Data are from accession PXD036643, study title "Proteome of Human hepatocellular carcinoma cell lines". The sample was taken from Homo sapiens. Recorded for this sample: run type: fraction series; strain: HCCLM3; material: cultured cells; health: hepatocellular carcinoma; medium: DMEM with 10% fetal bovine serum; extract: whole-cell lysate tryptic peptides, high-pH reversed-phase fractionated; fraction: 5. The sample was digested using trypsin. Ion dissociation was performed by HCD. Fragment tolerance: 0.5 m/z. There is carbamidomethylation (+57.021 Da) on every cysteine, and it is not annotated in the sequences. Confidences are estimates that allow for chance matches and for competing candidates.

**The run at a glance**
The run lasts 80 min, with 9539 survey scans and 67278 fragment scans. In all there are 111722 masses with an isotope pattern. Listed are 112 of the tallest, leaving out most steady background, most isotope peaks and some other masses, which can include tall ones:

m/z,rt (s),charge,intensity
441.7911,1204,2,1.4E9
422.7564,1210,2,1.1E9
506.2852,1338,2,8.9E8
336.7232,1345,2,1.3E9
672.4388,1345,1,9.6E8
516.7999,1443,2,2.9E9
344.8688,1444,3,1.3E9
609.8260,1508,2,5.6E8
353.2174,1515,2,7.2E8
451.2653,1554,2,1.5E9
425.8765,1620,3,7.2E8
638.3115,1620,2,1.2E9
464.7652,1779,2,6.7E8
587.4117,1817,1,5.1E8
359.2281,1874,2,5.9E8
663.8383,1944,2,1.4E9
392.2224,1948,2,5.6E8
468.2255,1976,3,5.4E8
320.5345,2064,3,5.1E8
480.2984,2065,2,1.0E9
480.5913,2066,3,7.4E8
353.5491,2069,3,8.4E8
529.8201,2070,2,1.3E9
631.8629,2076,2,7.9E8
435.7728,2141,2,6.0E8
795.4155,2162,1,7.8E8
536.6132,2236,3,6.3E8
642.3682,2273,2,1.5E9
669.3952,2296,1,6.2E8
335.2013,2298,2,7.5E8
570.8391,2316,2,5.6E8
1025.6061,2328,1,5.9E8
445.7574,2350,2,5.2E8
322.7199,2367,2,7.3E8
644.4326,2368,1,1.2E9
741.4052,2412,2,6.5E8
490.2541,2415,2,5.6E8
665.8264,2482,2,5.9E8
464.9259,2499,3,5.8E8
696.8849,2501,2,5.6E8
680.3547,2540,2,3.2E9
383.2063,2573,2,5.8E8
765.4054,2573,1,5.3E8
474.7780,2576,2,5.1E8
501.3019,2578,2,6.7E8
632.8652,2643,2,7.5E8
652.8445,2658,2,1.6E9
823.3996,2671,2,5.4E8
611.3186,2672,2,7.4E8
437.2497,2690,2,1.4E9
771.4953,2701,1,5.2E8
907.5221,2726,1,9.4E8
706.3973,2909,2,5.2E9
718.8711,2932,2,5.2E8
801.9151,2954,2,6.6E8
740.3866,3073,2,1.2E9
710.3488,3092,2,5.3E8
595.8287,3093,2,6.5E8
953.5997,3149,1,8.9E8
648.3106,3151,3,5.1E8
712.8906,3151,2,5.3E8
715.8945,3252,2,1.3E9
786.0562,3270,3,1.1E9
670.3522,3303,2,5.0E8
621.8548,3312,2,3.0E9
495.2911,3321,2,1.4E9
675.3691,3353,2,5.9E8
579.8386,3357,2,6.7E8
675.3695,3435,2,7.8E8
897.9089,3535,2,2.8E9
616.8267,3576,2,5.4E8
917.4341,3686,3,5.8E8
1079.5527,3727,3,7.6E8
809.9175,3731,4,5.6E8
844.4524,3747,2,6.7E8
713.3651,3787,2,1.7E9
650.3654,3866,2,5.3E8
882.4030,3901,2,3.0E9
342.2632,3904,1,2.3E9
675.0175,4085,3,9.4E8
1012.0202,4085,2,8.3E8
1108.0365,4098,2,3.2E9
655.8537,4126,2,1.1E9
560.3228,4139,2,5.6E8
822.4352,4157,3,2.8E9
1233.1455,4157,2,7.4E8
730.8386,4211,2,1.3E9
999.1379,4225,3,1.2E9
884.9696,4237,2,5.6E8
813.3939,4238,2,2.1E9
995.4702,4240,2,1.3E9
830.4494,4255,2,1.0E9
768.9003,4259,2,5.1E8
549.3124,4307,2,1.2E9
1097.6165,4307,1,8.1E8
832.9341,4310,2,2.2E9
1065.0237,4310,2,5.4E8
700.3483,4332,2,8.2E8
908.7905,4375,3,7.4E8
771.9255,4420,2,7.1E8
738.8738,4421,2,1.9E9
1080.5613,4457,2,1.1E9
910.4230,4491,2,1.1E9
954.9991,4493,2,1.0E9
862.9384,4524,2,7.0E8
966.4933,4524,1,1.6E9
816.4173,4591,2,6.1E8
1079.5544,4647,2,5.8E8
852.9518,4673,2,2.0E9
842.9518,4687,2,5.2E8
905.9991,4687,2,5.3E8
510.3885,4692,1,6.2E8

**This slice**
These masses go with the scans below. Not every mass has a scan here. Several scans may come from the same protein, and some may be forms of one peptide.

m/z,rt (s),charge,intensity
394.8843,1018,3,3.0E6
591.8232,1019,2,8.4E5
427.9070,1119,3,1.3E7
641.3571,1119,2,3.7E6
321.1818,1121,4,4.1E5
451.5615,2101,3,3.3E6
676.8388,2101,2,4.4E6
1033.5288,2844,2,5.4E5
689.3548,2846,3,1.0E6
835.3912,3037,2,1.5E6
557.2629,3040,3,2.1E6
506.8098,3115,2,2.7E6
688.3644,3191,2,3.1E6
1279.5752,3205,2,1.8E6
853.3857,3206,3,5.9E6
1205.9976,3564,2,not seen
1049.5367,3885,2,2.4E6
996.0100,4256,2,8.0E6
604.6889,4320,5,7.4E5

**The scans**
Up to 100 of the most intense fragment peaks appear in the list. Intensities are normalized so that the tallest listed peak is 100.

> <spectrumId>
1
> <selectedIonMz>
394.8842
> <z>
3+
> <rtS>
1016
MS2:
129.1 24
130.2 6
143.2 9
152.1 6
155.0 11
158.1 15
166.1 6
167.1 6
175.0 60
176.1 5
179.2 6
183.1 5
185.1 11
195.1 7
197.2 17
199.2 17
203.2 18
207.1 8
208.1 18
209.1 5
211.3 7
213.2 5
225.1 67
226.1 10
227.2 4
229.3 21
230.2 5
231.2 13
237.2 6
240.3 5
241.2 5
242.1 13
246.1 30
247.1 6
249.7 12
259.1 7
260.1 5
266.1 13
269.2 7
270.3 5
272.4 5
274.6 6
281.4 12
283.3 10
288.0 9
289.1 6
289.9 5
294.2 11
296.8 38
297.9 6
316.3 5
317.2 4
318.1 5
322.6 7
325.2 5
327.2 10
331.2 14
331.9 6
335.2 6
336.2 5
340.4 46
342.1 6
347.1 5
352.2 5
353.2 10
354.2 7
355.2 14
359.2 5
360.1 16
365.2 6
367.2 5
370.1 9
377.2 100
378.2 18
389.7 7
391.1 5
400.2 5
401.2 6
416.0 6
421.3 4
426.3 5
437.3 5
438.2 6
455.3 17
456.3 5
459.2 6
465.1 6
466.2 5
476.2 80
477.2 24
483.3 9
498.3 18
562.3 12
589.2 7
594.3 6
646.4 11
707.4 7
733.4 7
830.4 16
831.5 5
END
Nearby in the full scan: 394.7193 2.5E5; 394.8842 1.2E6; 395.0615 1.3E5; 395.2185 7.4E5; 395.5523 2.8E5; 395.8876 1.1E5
Sequences that fit:
1. SHKPSGLVMAR (confidence 0.99)
Annotation: 175.0 = y1+, 197.2 = a2+, 207.1 = b2-H2O+, 225.1 = b2+, 246.1 = y2+, 325.2 = a3+, 335.2 = b3-H2O+, 353.2 = b3+, 377.2 = y3+, 378.2 = y3+ 13C, 459.2 = y4-NH3+, 476.2 = y4+, 477.2 = y4+ 13C, 589.2 = y5+, 594.3 = b6+, 646.4 = y6+, 707.4 = b7+, 733.4 = y7+, 830.4 = y8+, 831.5 = y8+ 13C

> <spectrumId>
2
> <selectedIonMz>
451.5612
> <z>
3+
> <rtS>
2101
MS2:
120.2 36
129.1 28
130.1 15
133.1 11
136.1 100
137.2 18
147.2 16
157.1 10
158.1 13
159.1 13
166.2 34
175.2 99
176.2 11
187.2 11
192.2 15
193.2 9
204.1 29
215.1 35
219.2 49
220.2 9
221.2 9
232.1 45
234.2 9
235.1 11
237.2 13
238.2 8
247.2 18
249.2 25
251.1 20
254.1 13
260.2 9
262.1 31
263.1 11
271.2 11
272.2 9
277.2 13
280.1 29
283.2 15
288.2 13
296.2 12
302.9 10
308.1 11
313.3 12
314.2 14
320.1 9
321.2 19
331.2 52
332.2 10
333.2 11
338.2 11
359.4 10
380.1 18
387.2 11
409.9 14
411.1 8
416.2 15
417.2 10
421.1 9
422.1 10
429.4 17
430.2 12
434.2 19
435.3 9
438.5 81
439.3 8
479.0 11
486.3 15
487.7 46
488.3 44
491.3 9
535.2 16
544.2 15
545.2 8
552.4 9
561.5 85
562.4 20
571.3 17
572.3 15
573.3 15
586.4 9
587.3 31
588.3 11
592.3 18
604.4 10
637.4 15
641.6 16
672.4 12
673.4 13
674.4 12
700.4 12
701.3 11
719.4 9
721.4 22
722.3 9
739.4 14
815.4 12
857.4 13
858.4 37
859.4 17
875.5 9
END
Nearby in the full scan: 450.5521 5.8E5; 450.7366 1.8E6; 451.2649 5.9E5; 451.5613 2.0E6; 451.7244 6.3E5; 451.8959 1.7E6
Sequences that fit:
1. ACFVGTITGDRR (confidence 0.99)
Annotation: 120.2 = Imm-F, 166.2 = y2++, 175.2 = y1+, 204.1 = a2+, 232.1 = b2+, 331.2 = y2+, 359.4 = y6++, 409.9 = y7++, 438.5 = y8++, 487.7 = y9++, 535.2 = b5+, 561.5 = y10++, 604.4 = y5+, 641.6 = y11++, 875.5 = y8+

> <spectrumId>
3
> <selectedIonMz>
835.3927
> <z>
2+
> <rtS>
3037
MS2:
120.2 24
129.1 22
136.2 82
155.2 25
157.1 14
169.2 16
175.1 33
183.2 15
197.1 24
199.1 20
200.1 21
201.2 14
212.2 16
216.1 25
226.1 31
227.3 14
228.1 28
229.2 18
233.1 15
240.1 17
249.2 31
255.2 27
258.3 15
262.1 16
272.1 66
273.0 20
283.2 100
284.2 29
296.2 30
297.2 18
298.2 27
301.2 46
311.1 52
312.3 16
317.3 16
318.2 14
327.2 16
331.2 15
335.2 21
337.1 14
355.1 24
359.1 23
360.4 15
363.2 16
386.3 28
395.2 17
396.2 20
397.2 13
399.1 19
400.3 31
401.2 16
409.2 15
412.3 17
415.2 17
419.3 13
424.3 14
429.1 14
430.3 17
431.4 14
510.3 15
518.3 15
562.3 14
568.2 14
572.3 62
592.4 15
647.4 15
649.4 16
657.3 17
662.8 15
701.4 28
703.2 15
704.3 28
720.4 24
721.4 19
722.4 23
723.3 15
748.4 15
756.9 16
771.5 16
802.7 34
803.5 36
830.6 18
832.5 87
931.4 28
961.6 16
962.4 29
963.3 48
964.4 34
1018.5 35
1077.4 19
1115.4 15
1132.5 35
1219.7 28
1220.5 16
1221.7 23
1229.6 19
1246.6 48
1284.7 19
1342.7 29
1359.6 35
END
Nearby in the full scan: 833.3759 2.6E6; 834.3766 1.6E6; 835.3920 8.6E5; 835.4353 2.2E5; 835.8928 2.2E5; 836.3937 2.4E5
Sequences that fit:
1. FYLNNSVMEYHPR (confidence 0.99)
Annotation: 136.2 = Imm-Y, 157.1 = y1-H2O+, 175.1 = y1+, 255.2 = y2-NH3+, 272.1 = y2+, 283.2 = a2+, 311.1 = b2+, 396.2 = a3+, 409.2 = y3+, 424.3 = b3+, 510.3 = a4+, 572.3 = y4+, 701.4 = y5+, 832.5 = y6+, 931.4 = y7+, 1018.5 = y8+, 1132.5 = y9+, 1246.6 = y10+, 1359.6 = y11+

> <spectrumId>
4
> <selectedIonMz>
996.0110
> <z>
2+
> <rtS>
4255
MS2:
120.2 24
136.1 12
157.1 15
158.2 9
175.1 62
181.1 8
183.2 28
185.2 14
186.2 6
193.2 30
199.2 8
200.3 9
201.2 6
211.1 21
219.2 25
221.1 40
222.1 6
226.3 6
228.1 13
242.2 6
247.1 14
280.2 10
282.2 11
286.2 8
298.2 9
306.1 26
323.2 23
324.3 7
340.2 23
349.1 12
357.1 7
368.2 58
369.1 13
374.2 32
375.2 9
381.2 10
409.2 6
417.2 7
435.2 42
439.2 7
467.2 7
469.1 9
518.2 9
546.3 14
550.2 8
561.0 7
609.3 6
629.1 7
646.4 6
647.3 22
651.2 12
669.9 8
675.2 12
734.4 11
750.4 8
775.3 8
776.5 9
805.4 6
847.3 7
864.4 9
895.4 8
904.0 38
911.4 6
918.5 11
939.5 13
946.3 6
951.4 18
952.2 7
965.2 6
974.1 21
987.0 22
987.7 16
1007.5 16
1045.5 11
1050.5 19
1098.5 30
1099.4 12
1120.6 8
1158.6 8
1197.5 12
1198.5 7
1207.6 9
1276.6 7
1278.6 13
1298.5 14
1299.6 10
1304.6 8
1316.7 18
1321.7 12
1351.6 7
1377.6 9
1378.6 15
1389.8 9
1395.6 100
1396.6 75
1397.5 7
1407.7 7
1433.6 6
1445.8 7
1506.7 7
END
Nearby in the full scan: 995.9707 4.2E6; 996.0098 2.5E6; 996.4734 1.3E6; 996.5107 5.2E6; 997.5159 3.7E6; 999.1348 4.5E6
Sequences that fit:
1. IAPLEEGTLPFNLAEAQR plus a sodium ion in place of a proton (+21.982 Da), site not determined (confidence 0.90)
Annotation: 120.2 = Imm-F, 157.1 = a2+ or y1-H2O+, 175.1 = y1+, 185.2 = b2+, 282.2 = b3+, 286.2 = y2-NH3+, 357.1 = y3-NH3+, 374.2 = y3+, 375.2 = y3+ 13C, 518.2 = a5+, 546.3 = b5+, 647.3 = a6+, 675.2 = b6+, 805.4 = a8+, 904.0 = y16++, 939.5 = y17++, 946.3 = b9+, 987.0 = prec-H2O++, 1045.5 = y9+, 1158.6 = y10+, 1276.6 = a12+, 1304.6 = b12+, 1316.7 = y12+, 1445.8 = y13+

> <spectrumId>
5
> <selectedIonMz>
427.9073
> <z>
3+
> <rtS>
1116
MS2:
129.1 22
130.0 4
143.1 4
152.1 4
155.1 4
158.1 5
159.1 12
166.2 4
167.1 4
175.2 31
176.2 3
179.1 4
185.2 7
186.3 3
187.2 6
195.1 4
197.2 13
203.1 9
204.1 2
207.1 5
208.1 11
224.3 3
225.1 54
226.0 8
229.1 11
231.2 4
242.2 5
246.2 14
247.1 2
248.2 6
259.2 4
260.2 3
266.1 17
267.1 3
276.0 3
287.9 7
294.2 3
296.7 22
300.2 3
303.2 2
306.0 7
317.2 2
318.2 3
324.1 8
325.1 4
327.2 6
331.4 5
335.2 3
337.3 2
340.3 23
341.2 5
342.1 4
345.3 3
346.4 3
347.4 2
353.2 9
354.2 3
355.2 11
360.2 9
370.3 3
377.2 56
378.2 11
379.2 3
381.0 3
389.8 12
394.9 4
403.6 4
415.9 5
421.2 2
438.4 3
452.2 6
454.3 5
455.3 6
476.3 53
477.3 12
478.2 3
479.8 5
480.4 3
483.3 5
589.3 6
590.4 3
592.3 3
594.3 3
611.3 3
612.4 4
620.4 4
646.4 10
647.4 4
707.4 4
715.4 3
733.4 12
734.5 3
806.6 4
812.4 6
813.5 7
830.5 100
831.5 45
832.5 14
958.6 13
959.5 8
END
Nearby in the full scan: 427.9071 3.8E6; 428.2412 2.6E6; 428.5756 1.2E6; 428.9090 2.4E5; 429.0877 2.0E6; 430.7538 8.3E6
Compared with scan 1, this peptide measures about 99.07 Da heavier. Shared peaks include scan 1's y1+, y2+, y3+, y4+, y5+, y6+, y7+ and y8+. Moved by the same mass: scan 1's b2+ to 324.1 (b3+ here), b3+ to 452.2 (b4+ here).
Sequences that fit:
1. VSHKPSGLVMAR (confidence 0.99)
Annotation: 159.1 = a2+, 175.2 = y1+, 229.1 = y2-NH3+, 246.2 = y2+, 324.1 = b3+, 377.2 = y3+, 378.2 = y3+ 13C, 452.2 = b4+, 476.3 = y4+, 477.3 = y4+ 13C, 479.8 = y9++, 589.3 = y5+, 590.4 = y5+ 13C, 646.4 = y6+, 647.4 = y6+ 13C, 733.4 = y7+, 734.5 = y7+ 13C, 830.5 = y8+, 831.5 = y8+ 13C, 958.6 = y9+, 959.5 = y9+ 13C

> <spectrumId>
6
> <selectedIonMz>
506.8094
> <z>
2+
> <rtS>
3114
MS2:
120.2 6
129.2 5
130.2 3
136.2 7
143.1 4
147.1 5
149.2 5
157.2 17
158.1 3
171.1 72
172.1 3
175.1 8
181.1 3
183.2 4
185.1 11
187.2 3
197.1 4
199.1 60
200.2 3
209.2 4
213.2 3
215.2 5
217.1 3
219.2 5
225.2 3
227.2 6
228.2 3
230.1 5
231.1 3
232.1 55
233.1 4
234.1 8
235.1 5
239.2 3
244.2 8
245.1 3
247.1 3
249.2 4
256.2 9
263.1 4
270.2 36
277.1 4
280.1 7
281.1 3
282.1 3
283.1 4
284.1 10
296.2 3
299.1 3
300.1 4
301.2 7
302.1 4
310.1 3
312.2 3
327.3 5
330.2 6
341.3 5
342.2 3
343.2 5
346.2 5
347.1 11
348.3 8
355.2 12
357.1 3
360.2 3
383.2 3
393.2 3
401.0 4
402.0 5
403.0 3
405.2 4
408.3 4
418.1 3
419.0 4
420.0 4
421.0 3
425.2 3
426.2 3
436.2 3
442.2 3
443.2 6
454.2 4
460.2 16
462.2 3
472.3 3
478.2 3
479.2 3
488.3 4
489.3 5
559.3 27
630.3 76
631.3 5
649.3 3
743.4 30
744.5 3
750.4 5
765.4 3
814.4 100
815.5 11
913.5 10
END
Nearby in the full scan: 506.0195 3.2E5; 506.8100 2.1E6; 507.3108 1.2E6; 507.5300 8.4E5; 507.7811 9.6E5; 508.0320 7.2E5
Sequences that fit:
1. VVAIAVLDGR (confidence 0.99)
Annotation: 157.2 = y1-H2O+, 171.1 = a2+, 175.1 = y1+, 181.1 = b2-H2O+, 199.1 = b2+, 232.1 = y2+, 270.2 = b3+, 330.2 = y3-NH3+, 347.1 = y3+, 355.2 = a4+, 383.2 = b4+, 442.2 = y4-H2O+, 443.2 = y4-NH3+, 454.2 = b5+, 460.2 = y4+, 559.3 = y5+, 630.3 = y6+, 631.3 = y6+ 13C, 743.4 = y7+, 744.5 = y7+ 13C, 814.4 = y8+, 815.5 = y8+ 13C, 913.5 = y9+

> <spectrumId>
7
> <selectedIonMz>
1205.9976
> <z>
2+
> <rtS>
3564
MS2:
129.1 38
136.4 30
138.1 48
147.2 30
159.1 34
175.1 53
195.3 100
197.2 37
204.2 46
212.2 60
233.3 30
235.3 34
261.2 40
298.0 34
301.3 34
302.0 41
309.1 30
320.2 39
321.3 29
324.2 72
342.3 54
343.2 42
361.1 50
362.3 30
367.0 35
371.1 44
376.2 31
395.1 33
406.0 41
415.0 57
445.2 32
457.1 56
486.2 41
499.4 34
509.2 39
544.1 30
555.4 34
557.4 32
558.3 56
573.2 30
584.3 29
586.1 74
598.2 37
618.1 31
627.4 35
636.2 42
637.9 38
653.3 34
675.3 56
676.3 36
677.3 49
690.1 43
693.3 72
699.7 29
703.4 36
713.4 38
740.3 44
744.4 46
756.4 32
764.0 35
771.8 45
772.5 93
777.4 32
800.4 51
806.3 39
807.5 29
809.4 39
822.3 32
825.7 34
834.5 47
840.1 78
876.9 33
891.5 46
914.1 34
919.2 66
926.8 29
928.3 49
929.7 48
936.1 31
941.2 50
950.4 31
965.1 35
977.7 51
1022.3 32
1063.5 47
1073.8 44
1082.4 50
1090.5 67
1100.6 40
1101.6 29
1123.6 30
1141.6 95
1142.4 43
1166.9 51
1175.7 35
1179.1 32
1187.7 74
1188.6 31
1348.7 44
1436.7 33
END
Sequences that fit:
1. HGFDEWFGSPNCHFGPYDNK (confidence 0.99)
Annotation: 129.1 = y1-H2O+, 147.2 = y1+, 159.1 = Imm-W, 195.3 = b2+, 261.2 = y2+, 324.2 = b3-H2O+, 342.3 = b3+, 376.2 = y3+, 457.1 = b4+, 586.1 = b5+, 636.2 = y5+, 693.3 = y6+, 919.2 = b7+, 1063.5 = b9+, 1348.7 = y11+

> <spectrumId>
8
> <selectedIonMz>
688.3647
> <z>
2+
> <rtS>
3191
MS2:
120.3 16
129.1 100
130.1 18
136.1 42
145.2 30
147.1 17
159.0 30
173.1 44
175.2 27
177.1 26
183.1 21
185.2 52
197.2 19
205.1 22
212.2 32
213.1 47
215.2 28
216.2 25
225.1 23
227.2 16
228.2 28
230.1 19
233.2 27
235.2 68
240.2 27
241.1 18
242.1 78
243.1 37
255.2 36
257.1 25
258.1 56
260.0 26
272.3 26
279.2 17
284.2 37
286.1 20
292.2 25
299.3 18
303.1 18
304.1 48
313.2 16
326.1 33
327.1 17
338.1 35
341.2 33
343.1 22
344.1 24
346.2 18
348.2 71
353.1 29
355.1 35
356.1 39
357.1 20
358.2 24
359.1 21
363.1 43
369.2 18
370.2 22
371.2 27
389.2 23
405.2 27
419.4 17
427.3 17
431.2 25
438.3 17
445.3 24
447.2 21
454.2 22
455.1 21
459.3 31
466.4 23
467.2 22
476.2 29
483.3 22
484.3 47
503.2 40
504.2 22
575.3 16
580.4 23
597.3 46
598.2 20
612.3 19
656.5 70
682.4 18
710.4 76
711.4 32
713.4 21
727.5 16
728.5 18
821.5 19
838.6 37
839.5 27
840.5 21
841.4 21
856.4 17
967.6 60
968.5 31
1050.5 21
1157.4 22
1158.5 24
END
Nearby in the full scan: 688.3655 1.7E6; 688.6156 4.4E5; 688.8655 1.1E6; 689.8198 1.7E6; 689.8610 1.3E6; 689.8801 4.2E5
Sequences that fit:
1. KVQQLLQEMTAS (confidence 0.90)
Annotation: 177.1 = y2+, 228.2 = b2+, 338.1 = b3-H2O+, 356.1 = b3+, 466.4 = b4-H2O+, 484.3 = b4+, 580.4 = b5-NH3+, 597.3 = b5+, 598.2 = b5+ 13C, 710.4 = b6+, 711.4 = b6+ 13C, 821.5 = b7-NH3+, 838.6 = b7+, 967.6 = b8+, 968.5 = b8+ 13C

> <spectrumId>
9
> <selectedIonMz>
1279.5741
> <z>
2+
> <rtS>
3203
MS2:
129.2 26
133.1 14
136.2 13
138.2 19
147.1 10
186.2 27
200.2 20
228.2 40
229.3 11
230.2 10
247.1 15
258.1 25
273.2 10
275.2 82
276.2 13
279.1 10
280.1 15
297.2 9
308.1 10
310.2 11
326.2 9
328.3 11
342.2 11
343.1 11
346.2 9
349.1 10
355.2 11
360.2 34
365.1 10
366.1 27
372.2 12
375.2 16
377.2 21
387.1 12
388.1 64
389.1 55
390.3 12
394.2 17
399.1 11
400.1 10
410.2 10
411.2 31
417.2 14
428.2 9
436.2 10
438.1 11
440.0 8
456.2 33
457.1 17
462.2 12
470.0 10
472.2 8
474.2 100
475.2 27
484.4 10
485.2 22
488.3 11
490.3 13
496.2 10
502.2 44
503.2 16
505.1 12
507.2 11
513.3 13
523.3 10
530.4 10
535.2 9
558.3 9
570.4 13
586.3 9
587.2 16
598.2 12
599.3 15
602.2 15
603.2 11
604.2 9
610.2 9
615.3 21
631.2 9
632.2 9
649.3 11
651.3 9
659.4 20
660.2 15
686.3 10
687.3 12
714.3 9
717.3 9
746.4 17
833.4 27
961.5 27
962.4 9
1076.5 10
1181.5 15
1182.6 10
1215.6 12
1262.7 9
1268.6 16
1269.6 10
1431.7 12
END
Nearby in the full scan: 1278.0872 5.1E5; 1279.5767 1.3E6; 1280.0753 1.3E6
Sequences that fit:
1. INCNIFSYDYSGYGASSGKPTEK (confidence 0.99)
Annotation: 136.2 = Imm-Y, 147.1 = y1+, 200.2 = a2+, 228.2 = b2+, 258.1 = y2-H2O+, 360.2 = a3+, 377.2 = y3+, 388.1 = b3+, 456.2 = y4-H2O+, 474.2 = y4+, 475.2 = y4+ 13C, 485.2 = b4-NH3+, 502.2 = b4+, 503.2 = b4+ 13C, 587.2 = a5+, 598.2 = b5-NH3+, 602.2 = y5+, 615.3 = b5+, 659.4 = y6+, 746.4 = y7+, 833.4 = y8+, 961.5 = y10+, 962.4 = y10+ 13C, 1181.5 = y12+, 1182.6 = y12+ 13C, 1268.6 = y13+, 1269.6 = y13+ 13C, 1431.7 = y14+

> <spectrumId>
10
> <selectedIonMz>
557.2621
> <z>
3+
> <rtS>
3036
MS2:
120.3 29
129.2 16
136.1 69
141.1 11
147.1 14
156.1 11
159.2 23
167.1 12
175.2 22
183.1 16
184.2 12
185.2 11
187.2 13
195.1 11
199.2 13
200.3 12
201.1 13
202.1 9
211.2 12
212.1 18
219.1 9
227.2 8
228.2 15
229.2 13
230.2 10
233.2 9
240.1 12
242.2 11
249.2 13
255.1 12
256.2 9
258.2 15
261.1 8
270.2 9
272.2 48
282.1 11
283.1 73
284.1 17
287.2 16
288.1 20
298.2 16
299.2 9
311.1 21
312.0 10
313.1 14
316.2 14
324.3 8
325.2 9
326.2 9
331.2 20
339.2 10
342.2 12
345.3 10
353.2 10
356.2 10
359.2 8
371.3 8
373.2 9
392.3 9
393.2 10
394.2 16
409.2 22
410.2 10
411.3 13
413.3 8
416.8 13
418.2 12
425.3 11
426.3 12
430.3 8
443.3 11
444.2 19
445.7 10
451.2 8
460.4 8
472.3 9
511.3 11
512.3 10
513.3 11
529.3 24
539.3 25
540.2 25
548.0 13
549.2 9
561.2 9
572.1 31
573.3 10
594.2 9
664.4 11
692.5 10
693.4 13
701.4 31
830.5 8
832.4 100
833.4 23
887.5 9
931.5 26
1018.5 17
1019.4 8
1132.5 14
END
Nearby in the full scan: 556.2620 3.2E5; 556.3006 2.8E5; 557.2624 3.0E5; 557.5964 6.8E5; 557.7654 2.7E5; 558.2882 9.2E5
Same neutral mass as scan 3, in a different charge state and at about the same time. Recurring here: that scan's y2+, y3+, y4+, y5+, y6+, y7+, y8+ and y9+.
Sequences that fit:
1. FYLNNSVMEYHPR (confidence 0.99)
Annotation: 136.1 = Imm-Y, 175.2 = y1+, 272.2 = y2+, 283.1 = a2+, 311.1 = b2+, 409.2 = y3+, 416.8 = y6++, 572.1 = y4+, 573.3 = y4+ 13C, 701.4 = y5+, 832.4 = y6+, 833.4 = y6+ 13C, 931.5 = y7+, 1018.5 = y8+, 1019.4 = y8+ 13C, 1132.5 = y9+

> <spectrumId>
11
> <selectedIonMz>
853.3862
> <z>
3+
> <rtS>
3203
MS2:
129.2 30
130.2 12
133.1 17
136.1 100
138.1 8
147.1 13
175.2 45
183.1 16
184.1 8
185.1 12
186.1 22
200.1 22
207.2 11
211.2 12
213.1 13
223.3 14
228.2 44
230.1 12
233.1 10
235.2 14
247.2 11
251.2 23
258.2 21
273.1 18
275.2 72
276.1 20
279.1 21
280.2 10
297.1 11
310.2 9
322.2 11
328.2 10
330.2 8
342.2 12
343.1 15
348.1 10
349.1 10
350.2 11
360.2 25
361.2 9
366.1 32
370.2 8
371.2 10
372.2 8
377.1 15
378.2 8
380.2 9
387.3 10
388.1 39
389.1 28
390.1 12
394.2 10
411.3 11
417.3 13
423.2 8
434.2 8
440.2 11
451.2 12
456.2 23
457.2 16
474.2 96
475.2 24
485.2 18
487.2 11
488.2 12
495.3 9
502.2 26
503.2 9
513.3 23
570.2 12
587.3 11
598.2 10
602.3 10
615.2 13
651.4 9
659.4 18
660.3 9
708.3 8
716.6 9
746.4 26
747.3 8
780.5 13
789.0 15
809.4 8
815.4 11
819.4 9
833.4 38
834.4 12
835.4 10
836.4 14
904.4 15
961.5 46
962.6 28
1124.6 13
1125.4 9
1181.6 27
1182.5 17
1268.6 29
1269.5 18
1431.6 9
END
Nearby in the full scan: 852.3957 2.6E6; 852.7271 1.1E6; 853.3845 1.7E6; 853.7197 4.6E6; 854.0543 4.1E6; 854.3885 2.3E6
The same neutral mass as scan 9, at another charge and at about the same time. Shared peaks include that scan's y5+, y6+, y7+, y8+, y10+, y12+, y13+ and y14+.
Sequences that fit:
1. INCNIFSYDYSGYGASSGKPTEK (confidence 0.99)
Annotation: 136.1 = Imm-Y, 147.1 = y1+, 200.1 = a2+, 228.2 = b2+, 276.1 = y2+, 330.2 = y6++, 360.2 = a3+ or y3-NH3+, 371.2 = b3-NH3+, 377.1 = y3+, 388.1 = b3+, 423.2 = y13+++, 456.2 = y4-H2O+, 474.2 = y4+, 475.2 = y4+ 13C, 502.2 = b4+, 503.2 = b4+ 13C, 587.3 = a5+, 598.2 = b5-NH3+, 602.3 = y5+, 615.2 = b5+, 659.4 = y6+, 660.3 = y6+ 13C, 716.6 = y14++, 746.4 = y7+, 747.3 = y7+ 13C, 815.4 = y8-H2O+, 833.4 = y8+, 834.4 = y8+ 13C, 904.4 = y9+, 961.5 = y10+, 962.6 = y10+ 13C, 1124.6 = y11+, 1125.4 = y11+ 13C, 1181.6 = y12+, 1182.5 = y12+ 13C, 1268.6 = y13+, 1269.5 = y13+ 13C, 1431.6 = y14+

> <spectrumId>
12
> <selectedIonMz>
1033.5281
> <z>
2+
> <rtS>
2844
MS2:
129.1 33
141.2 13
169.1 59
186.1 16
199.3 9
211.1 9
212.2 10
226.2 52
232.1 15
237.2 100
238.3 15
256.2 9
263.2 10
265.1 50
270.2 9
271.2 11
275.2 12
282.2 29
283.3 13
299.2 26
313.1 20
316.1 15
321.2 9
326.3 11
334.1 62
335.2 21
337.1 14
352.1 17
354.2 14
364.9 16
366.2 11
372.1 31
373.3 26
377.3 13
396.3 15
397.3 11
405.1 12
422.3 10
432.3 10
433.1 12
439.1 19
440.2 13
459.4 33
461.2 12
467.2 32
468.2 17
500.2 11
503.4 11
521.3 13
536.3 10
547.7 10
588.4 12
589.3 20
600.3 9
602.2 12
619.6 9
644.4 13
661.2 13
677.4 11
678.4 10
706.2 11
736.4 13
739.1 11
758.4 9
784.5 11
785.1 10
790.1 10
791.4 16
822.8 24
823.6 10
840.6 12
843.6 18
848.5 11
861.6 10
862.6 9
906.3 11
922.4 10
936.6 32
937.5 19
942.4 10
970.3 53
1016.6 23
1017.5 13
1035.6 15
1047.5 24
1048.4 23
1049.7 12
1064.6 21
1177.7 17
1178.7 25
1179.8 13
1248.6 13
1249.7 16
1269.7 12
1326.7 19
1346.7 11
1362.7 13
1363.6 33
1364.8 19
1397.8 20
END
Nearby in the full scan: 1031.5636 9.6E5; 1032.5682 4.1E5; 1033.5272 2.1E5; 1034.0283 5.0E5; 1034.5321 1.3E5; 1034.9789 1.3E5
Sequences that fit:
1. TYSAPAINAIQGGSFESPKK (confidence 0.99)
Annotation: 129.1 = y1-H2O+, 237.2 = a2+, 265.1 = b2+, 275.2 = y2+, 334.1 = b3-H2O+, 352.1 = b3+, 372.1 = y3+, 405.1 = b4-H2O+, 459.4 = y4+, 588.4 = y5+, 861.6 = a9+ or y8-H2O+, 936.6 = y9+, 937.5 = y9+ 13C, 1064.6 = y10+, 1177.7 = y11+, 1248.6 = y12+, 1362.7 = y13+

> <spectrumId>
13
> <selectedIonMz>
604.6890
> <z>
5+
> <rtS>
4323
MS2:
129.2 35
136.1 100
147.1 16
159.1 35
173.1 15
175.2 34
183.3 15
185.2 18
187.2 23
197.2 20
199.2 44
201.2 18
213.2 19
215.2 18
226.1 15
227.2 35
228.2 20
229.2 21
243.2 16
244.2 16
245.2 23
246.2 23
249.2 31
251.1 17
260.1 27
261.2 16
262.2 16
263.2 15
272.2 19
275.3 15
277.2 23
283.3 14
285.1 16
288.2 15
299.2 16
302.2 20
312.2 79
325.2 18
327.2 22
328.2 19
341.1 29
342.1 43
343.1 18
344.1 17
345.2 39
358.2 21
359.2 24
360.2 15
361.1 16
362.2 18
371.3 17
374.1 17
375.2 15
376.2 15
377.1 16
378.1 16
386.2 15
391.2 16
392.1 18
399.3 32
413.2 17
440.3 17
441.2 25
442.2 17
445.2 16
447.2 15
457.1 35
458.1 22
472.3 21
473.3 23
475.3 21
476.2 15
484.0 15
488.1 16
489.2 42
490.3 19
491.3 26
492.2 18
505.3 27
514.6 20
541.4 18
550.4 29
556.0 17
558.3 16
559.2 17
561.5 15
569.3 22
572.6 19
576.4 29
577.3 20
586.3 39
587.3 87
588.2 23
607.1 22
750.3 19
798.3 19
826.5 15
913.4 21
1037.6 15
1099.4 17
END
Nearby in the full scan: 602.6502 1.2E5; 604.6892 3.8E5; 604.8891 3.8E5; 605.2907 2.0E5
Sequences that fit: no peptide assigned

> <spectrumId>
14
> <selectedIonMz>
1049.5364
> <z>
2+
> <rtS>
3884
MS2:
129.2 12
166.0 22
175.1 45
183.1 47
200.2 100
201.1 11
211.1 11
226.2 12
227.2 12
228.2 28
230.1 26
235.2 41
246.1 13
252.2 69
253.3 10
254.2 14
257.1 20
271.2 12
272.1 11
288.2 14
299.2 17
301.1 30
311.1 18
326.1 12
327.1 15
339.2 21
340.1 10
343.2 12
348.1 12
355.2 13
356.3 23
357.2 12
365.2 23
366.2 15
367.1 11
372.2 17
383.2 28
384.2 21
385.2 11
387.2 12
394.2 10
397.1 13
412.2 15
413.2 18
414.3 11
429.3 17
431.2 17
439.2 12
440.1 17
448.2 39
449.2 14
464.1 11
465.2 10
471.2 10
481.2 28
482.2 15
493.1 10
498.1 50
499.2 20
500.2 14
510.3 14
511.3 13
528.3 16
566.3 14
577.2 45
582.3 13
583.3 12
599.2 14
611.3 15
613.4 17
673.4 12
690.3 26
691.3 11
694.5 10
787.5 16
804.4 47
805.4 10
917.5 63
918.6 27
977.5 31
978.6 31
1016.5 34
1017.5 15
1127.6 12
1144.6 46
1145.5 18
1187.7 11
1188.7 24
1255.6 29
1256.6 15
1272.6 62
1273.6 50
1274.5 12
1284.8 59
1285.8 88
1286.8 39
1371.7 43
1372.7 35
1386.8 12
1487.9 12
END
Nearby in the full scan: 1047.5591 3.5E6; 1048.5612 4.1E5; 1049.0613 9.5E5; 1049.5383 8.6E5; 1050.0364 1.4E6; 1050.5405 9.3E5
Sequences that fit:
1. AQVDGGAQVQQVLNIECLR (confidence 0.99)
Annotation: 175.1 = y1+, 183.1 = b2-NH3+, 200.2 = b2+, 271.2 = a3+ or y2-NH3+, 288.2 = y2+, 299.2 = b3+, 397.1 = b4-NH3+, 431.2 = y3-NH3+, 448.2 = y3+, 449.2 = y3+ 13C, 471.2 = b5+, 510.3 = b6-H2O+, 528.3 = b6+, 577.2 = y4+, 582.3 = b7-NH3+, 599.2 = b7+, 690.3 = y5+, 691.3 = y5+ 13C, 804.4 = y6+, 805.4 = y6+ 13C, 917.5 = y7+, 918.6 = y7+ 13C, 1016.5 = y8+, 1017.5 = y8+ 13C, 1127.6 = y9-NH3+, 1144.6 = y9+, 1145.5 = y9+ 13C, 1255.6 = y10-NH3+, 1256.6 = y10-NH3+ 13C, 1272.6 = y10+, 1273.6 = y10+ 13C, 1371.7 = y11+, 1372.7 = y11+ 13C

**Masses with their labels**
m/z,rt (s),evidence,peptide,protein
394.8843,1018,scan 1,SHKPSGLVMAR,MAP2K1
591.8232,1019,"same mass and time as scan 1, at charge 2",SHKPSGLVMAR,MAP2K1
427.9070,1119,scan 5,VSHKPSGLVMAR,MAP2K1
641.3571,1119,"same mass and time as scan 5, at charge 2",VSHKPSGLVMAR,MAP2K1
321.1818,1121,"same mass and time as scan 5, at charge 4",VSHKPSGLVMAR,MAP2K1
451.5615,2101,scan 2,ACFVGTITGDRR,PFAS
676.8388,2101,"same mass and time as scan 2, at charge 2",ACFVGTITGDRR,PFAS
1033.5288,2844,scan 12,TYSAPAINAIQGGSFESPKK,OSBPL3
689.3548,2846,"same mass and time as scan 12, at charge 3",TYSAPAINAIQGGSFESPKK,OSBPL3
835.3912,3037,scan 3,FYLNNSVMEYHPR,CCNH
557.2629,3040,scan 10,FYLNNSVMEYHPR,CCNH
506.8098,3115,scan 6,VVAIAVLDGR,LLGL1
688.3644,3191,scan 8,KVQQLLQEMTAS,IRAK4
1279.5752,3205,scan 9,INCNIFSYDYSGYGASSGKPTEK,ABHD17B
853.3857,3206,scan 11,INCNIFSYDYSGYGASSGKPTEK,ABHD17B
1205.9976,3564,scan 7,HGFDEWFGSPNCHFGPYDNK,GALNS
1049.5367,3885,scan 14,AQVDGGAQVQQVLNIECLR,AP2A1
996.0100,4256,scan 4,IAPLEEGTLPFNLAEAQR + a sodium ion in place of a proton (+21.982 Da) (site open),SLC25A13
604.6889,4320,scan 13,unlabelled,-

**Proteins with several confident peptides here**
- Scans 1 and 5: 2 peptides of Dual specificity mitogen-activated protein kinase kinase 1 (MAP2K1, Q02750). These scans cover residues 85-96 of its 393 residues.